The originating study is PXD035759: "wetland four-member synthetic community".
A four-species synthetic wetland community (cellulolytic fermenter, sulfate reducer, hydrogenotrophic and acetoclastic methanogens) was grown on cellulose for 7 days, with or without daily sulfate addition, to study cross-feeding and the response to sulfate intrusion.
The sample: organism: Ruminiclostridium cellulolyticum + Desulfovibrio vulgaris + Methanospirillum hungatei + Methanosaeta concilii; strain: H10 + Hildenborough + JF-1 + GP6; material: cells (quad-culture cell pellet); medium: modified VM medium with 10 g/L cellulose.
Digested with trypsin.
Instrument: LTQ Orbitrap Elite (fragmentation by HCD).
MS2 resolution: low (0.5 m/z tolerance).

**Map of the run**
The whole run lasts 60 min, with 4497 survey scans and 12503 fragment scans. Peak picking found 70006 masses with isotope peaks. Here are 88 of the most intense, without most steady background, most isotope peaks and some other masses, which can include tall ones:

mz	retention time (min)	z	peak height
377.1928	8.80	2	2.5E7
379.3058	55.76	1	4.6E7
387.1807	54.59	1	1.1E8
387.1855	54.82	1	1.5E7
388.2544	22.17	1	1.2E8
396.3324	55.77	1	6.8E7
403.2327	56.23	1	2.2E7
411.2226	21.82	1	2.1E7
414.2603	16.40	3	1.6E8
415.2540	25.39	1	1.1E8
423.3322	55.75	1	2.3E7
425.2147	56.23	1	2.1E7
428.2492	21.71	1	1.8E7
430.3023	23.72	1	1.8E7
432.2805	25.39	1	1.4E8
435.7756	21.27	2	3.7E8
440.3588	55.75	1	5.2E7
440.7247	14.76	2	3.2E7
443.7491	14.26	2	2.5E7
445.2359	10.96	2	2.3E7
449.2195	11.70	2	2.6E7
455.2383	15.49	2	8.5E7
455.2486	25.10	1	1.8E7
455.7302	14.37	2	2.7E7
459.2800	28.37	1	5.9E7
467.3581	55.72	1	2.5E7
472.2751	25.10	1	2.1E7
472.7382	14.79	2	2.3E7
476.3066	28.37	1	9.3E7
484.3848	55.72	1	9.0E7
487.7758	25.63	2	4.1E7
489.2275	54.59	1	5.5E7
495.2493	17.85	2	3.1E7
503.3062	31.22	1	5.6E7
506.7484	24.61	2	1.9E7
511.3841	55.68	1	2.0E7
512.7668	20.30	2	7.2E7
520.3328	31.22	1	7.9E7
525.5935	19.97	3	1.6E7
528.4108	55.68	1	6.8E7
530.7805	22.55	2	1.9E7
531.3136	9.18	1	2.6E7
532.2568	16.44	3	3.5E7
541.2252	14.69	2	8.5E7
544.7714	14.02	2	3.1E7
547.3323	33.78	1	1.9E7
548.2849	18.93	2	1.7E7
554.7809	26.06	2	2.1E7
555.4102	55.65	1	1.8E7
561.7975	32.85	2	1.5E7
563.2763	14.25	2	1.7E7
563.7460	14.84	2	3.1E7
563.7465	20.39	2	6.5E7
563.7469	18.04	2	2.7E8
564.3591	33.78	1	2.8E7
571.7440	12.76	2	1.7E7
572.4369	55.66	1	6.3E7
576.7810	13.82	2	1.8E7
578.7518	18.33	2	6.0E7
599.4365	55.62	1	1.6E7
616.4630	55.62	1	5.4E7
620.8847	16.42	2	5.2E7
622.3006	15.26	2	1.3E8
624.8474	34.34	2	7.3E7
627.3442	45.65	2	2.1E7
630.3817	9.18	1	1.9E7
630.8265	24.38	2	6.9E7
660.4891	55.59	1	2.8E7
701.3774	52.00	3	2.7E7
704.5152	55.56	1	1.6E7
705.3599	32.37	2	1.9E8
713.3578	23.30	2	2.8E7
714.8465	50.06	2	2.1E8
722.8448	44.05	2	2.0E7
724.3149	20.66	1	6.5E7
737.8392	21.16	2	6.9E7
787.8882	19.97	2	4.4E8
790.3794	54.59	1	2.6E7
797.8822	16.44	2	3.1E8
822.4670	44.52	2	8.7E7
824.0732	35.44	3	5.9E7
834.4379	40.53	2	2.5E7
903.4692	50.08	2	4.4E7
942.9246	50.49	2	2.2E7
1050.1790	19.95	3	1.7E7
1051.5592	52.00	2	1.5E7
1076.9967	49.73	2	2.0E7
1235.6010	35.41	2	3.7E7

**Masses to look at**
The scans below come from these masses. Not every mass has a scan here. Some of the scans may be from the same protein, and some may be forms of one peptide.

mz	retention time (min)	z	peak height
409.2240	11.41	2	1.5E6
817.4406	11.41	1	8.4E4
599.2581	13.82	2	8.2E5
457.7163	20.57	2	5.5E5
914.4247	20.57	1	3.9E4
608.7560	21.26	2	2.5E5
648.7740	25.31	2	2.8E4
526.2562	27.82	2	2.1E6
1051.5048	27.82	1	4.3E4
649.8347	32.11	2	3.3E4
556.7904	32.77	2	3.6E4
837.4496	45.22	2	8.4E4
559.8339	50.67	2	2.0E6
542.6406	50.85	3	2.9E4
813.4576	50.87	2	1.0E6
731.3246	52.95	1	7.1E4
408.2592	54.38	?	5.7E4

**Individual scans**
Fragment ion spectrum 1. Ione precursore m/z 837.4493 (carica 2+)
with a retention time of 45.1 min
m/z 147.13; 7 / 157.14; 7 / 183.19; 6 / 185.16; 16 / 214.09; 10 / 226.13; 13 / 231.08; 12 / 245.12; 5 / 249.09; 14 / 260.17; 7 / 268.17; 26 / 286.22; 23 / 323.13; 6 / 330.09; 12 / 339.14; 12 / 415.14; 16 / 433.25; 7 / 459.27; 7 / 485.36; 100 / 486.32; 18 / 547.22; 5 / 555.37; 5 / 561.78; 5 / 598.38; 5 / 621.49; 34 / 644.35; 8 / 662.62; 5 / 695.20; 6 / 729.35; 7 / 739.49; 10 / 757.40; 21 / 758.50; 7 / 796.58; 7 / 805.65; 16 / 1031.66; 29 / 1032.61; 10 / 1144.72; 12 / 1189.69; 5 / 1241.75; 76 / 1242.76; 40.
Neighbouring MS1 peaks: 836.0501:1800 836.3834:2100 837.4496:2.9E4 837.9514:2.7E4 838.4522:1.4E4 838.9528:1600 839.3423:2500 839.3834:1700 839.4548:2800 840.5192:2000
ID: IATM[Oxidation]PLGSW[Dioxidation]AIPQIK
Confidence: 85%
Peak identities: {"485.36": "y4+", "1241.75": "y11+", "1242.76": "y11+ M+1", "621.49": "y11++", "1031.66": "y9+", "268.17": "b3-H2O+", "286.22": "b3+", "486.32": "y4+ M+1", "185.16": "b2+", "415.14": "b4-H2O+", "1144.72": "y10+", "1032.61": "y9+ M+1", "157.14": "a2+", "433.25": "b4+", "260.17": "y2+", "147.13": "y1+", "695.20": "y12++", "1189.69": "b11+", "598.38": "y5+"}

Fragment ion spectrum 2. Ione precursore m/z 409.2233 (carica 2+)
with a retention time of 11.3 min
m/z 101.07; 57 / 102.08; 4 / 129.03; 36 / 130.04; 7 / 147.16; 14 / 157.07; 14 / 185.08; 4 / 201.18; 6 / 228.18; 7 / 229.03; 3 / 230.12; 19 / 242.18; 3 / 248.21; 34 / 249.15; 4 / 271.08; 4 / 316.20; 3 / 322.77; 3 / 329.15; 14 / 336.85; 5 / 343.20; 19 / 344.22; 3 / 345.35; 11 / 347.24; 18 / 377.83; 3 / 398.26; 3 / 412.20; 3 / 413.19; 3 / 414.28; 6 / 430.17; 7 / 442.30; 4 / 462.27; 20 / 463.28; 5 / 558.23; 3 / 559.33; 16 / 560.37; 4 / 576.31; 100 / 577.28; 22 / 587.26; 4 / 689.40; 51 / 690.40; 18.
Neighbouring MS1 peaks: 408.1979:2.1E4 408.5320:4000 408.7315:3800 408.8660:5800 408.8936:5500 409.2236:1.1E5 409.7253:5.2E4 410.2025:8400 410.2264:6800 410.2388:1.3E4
ID: GAINDVTK
Confidence: 95%
Peak identities: {"576.31": "y5+", "101.07": "a2+", "689.40": "y6+", "129.03": "b2+", "248.21": "y2+", "577.28": "y5+ M+1", "462.27": "y4+", "230.12": "y2-H2O+", "690.40": "y6+ M+1", "347.24": "y3+", "559.33": "y5-NH3+", "147.16": "y1+", "329.15": "y3-H2O+", "345.35": "y6++", "463.28": "y4+ M+1", "560.37": "y5-NH3+ M+1", "242.18": "b3+", "558.23": "y5-H2O+"}

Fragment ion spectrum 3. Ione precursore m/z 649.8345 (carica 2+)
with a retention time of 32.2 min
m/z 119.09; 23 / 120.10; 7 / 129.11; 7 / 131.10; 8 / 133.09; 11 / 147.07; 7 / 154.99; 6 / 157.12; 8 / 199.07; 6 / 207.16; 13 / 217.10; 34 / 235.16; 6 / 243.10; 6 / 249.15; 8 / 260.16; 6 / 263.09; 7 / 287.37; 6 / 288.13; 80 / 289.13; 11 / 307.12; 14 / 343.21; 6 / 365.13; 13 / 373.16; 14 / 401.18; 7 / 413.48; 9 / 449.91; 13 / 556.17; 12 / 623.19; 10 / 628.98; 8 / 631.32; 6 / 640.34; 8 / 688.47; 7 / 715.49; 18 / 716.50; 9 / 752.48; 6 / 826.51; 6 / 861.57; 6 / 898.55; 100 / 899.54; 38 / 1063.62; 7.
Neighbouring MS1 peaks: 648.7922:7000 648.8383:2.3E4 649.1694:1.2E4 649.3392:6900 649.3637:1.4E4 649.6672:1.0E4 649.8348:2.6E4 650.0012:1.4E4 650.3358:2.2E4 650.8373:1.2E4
ID: TDAIPLYTNYK
Confidence: 99%
Peak identities: {"898.55": "y7+", "288.13": "b3+", "899.54": "y7+ M+1", "217.10": "b2+", "373.16": "a4+", "449.91": "y7++", "401.18": "b4+", "688.47": "y5+", "147.07": "y1+", "129.11": "y1-H2O+", "260.16": "a3+", "199.07": "b2-H2O+"}

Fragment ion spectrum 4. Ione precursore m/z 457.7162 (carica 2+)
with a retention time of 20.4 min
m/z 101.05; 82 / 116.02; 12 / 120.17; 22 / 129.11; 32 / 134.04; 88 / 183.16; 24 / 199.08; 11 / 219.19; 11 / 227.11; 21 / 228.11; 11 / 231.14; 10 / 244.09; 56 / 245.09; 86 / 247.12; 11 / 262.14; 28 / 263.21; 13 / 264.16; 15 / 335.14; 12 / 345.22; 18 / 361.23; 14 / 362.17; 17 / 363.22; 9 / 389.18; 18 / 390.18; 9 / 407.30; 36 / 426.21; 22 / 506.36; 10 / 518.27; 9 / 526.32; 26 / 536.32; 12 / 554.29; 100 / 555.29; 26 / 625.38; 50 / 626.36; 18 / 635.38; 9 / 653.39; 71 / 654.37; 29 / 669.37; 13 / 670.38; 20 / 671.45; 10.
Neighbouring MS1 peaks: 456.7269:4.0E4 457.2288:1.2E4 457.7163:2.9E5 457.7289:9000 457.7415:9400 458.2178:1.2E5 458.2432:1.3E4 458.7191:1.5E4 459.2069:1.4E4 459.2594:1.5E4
ID: KYDFVQD
Confidence: 98%
Peak identities: {"554.29": "b4+", "134.04": "y1+", "245.09": "y2-NH3+", "101.05": "a1+", "653.39": "b5+", "244.09": "y2-H2O+", "407.30": "b3+", "654.37": "b5+ M+1", "262.14": "y2+", "555.29": "b4+ M+1", "526.32": "a4+", "120.17": "immonium F", "389.18": "b3-H2O+", "264.16": "a2+", "361.23": "y3+", "536.32": "b4-H2O+", "635.38": "b5-H2O+"}

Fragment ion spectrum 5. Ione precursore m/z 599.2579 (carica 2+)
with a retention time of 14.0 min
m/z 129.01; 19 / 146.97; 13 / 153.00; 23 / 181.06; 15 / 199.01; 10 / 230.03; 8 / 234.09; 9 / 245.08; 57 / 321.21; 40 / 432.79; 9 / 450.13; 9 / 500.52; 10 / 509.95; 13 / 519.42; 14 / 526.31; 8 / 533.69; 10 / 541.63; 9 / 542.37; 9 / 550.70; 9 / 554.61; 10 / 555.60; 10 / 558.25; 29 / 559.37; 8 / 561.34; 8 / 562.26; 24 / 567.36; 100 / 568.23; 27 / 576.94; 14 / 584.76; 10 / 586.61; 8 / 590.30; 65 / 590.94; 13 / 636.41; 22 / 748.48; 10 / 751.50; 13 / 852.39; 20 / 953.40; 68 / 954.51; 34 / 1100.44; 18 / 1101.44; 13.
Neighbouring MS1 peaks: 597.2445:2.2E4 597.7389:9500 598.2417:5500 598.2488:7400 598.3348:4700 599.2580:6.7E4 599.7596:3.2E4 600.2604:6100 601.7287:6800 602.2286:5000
ID: PM[Oxidation]TTDWESSK
Confidence: 99%
Peak identities: {"953.40": "y8+", "590.30": "precursor-H2O++", "245.08": "b2+", "321.21": "y3+", "954.51": "y8+ M+1", "562.26": "b5+", "636.41": "y5+", "852.39": "y7+", "1100.44": "y9+", "1101.44": "y9+ M+1", "450.13": "y4+", "234.09": "y2+", "550.70": "y9++", "526.31": "b9++"}

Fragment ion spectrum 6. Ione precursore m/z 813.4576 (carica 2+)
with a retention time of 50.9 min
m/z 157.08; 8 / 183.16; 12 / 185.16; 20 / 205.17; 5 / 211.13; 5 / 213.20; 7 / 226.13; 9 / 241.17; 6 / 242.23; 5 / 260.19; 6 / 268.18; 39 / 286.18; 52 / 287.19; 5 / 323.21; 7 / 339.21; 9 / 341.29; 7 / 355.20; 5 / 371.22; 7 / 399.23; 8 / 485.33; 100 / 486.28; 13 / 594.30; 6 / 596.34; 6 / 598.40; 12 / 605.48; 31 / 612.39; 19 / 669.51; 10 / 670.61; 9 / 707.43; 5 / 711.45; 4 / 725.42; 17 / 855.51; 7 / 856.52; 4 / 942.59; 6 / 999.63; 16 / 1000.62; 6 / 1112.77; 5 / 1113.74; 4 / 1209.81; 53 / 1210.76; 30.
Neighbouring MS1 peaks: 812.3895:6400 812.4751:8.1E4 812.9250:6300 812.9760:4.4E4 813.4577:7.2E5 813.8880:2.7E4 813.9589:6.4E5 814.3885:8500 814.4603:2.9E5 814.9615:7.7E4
Against scan 1, this peptide measures about 47.98 Da lighter. Shared peaks include that scan's b2+, b3+, y2+, y4+ and y5+.
ID: IATMPLGSWAIPQIK
Confidence: 99%
Peak identities: {"485.33": "y4+", "1209.81": "y11+", "286.18": "b3+", "268.18": "b3-H2O+", "605.48": "y11++", "1210.76": "y11+ M+1", "185.16": "b2+", "999.63": "y9+", "598.40": "y5+", "669.51": "y6+", "399.23": "b4-H2O+", "157.08": "a2+", "371.22": "y3-NH3+", "855.51": "y7+", "260.19": "y2+", "596.34": "y11-H2O++", "942.59": "y8+", "1112.77": "y10+", "856.52": "y7+ M+1", "1113.74": "y10+ M+1"}

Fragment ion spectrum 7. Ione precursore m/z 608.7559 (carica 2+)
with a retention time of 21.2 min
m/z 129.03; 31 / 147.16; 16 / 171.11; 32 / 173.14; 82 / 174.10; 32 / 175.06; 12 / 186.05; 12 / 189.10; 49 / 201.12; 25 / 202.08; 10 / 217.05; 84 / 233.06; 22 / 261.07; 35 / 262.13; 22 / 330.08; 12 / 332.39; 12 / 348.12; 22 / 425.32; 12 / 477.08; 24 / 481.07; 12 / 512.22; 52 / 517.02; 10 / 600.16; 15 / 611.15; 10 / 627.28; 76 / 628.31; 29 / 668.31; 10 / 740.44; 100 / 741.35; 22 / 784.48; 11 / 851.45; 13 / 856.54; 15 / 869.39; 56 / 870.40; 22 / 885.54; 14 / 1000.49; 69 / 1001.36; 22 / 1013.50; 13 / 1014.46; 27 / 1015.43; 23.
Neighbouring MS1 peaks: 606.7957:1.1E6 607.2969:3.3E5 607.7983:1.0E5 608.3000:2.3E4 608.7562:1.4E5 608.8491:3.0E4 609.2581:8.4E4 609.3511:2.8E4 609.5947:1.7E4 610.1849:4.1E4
ID: TDMELDSYDK
Confidence: 99%
Peak identities: {"740.44": "y6+", "217.05": "b2+", "627.28": "y5+", "1000.49": "y8+", "869.39": "y7+", "512.22": "y4+", "189.10": "a2+", "129.03": "y1-H2O+", "628.31": "y5+ M+1", "477.08": "b4+", "741.35": "y6+ M+1", "870.40": "y7+ M+1", "1001.36": "y8+ M+1", "348.12": "b3+", "262.13": "y2+", "147.16": "y1+", "851.45": "y7-H2O+", "330.08": "b3-H2O+", "425.32": "y3+"}

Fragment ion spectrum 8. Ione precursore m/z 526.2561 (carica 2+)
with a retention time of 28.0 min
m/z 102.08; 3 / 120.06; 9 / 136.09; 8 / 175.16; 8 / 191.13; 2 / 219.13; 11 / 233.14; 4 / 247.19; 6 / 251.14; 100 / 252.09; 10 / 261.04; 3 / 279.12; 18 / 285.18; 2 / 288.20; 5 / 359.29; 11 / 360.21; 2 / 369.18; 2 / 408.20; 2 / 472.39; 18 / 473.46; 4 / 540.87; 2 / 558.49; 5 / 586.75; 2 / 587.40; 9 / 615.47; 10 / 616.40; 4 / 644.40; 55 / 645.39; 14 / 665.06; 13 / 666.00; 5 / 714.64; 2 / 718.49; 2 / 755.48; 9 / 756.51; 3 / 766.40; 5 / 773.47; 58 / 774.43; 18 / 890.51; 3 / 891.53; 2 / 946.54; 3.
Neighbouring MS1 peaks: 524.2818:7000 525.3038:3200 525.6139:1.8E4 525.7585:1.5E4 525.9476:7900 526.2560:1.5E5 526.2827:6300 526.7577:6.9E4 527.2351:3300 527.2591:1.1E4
ID: DYEGDLAIR
Confidence: 99%
Peak identities: {"251.14": "a2+", "773.47": "y7+", "644.40": "y6+", "774.43": "y7+ M+1", "279.12": "b2+", "472.39": "y4+", "645.39": "y6+ M+1", "359.29": "y3+", "587.40": "y5+", "755.48": "y7-H2O+", "136.09": "immonium Y", "175.16": "y1+", "288.20": "y2+", "473.46": "y4+ M+1", "261.04": "b2-H2O+", "408.20": "b3+", "360.21": "y3+ M+1"}

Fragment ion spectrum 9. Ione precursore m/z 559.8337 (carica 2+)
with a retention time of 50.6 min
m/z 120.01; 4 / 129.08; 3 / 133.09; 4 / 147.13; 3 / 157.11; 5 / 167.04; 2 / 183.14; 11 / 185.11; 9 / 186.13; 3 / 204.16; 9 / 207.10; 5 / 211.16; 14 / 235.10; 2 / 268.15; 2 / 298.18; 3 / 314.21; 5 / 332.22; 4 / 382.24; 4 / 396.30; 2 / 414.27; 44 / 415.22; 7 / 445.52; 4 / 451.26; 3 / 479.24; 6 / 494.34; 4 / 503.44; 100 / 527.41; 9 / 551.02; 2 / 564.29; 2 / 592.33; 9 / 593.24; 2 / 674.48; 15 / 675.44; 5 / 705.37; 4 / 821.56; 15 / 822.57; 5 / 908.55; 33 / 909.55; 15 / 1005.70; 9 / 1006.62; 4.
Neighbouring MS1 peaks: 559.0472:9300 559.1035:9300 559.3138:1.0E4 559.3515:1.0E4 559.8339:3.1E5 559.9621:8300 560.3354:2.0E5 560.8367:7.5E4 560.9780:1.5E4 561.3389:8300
ID: LPSFFIPLGK
Confidence: 99%
Peak identities: {"503.44": "y9++", "414.27": "y4+", "908.55": "y8+", "821.56": "y7+", "909.55": "y8+ M+1", "674.48": "y6+", "211.16": "b2+", "183.14": "a2+", "204.16": "y2+", "1005.70": "y9+", "527.41": "y5+", "592.33": "b5+", "415.22": "y4+ M+1", "822.57": "y7+ M+1", "675.44": "y6+ M+1", "705.37": "b6+", "120.01": "immonium F", "1006.62": "y9+ M+1", "494.34": "y9-H2O++", "147.13": "y1+", "298.18": "b3+", "129.08": "y1-H2O+", "396.30": "y4-H2O+", "551.02": "precursor-H2O++", "564.29": "a5+", "593.24": "b5+ M+1"}

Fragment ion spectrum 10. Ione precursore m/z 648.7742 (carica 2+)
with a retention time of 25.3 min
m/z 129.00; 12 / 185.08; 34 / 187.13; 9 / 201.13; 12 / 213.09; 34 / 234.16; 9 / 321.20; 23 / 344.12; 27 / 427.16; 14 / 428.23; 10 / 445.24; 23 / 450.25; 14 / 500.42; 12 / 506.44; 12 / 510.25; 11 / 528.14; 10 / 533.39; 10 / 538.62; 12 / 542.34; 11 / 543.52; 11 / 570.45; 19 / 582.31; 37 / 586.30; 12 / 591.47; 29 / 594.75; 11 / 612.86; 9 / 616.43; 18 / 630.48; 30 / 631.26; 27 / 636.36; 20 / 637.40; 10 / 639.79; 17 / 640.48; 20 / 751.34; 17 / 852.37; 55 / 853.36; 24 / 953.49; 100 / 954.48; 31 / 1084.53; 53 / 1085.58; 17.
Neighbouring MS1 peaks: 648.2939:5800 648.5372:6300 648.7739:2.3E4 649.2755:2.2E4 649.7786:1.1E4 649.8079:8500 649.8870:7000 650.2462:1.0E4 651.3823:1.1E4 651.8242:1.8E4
Against scan 5, the neutral mass is about 99.03 Da heavier. The peaks in common include scan 5's y2+, y3+, y4+, y5+, y7+ and y8+. Shifted by that mass: scan 5's b2+ to 344.12 (b3+ here).
ID: DPMTTDWESSK
Confidence: 99%
Peak identities: {"953.49": "y8+", "852.37": "y7+", "1084.53": "y9+", "582.31": "y10-H2O++", "185.08": "a2+", "213.09": "b2+", "954.48": "y8+ M+1", "591.47": "y10++", "344.12": "b3+", "853.36": "y7+ M+1", "321.20": "y3+", "445.24": "b4+", "636.36": "y5+", "639.79": "precursor-H2O++", "751.34": "y6+", "1085.58": "y9+ M+1", "427.16": "b4-H2O+", "450.25": "y4+", "528.14": "b5-H2O+", "637.40": "y5+ M+1", "234.16": "y2+"}

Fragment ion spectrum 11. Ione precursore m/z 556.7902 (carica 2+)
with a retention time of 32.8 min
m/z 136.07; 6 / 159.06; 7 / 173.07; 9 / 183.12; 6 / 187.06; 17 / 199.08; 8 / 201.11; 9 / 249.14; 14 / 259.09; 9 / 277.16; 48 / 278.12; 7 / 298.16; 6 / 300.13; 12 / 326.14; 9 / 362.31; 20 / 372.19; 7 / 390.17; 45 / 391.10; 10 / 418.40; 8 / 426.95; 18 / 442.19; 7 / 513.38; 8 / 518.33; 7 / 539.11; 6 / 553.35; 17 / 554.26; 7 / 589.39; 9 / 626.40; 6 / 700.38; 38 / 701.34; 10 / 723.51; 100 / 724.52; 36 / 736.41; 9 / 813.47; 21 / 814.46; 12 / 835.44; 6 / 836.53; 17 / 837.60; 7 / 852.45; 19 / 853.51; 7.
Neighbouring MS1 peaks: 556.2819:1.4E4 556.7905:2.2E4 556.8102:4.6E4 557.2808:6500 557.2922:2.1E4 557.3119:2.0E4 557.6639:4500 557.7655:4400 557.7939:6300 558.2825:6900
ID: GEILFYNTR
Confidence: 99%
Peak identities: {"723.51": "b6+", "277.16": "y4++", "390.17": "y3+", "700.38": "y5+", "724.52": "b6+ M+1", "813.47": "y6+", "553.35": "y4+", "187.06": "b2+", "300.13": "b3+", "814.46": "y6+ M+1", "701.34": "y5+ M+1", "391.10": "y3+ M+1", "259.09": "y2-NH3+", "372.19": "y3-H2O+", "159.06": "a2+", "554.26": "y4+ M+1", "136.07": "immonium Y"}

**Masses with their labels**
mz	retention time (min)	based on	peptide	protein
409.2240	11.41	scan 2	GAINDVTK	Extracellular solute-binding protein family 1 (B8I8V9)
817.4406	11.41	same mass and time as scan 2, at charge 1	GAINDVTK	Extracellular solute-binding protein family 1 (B8I8V9)
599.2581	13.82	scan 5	PM[Oxidation]TTDWESSK	Extracellular solute-binding protein family 1 (B8I8V9)
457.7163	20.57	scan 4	KYDFVQD	Extracellular solute-binding protein family 1 (B8I8V9)
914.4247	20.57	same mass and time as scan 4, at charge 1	KYDFVQD	Extracellular solute-binding protein family 1 (B8I8V9)
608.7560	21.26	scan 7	TDMELDSYDK	Extracellular solute-binding protein family 1 (B8I8V9)
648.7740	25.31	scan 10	DPMTTDWESSK	Extracellular solute-binding protein family 1 (B8I8V9)
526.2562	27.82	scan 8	DYEGDLAIR	Extracellular solute-binding protein family 1 (B8I8V9)
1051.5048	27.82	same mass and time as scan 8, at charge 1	DYEGDLAIR	Extracellular solute-binding protein family 1 (B8I8V9)
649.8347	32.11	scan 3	TDAIPLYTNYK	Extracellular solute-binding protein family 1 (B8I8V9)
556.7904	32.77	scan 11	GEILFYNTR	Extracellular solute-binding protein family 1 (B8I8V9)
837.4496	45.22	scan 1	IATM[Oxidation]PLGSW[Dioxidation]AIPQIK	Extracellular solute-binding protein family 1 (B8I8V9)
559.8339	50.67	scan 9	LPSFFIPLGK	Extracellular solute-binding protein family 1 (B8I8V9)
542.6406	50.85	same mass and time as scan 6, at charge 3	IATMPLGSWAIPQIK	Extracellular solute-binding protein family 1 (B8I8V9)
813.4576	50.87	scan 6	IATMPLGSWAIPQIK	Extracellular solute-binding protein family 1 (B8I8V9)
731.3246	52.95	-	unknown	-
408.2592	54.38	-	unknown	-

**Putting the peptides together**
- Scans 1, 2, 3, 4, 5, 6, 7, 8, 9, 10 and 11: 10 peptides of Extracellular solute-binding protein family 1 (Ccel_2997, B8I8V9). These scans cover residues 54-72, 97-105, 126-135, 142-148, 200-210, 268-278, 286-300 and 391-398 of its 462 residues.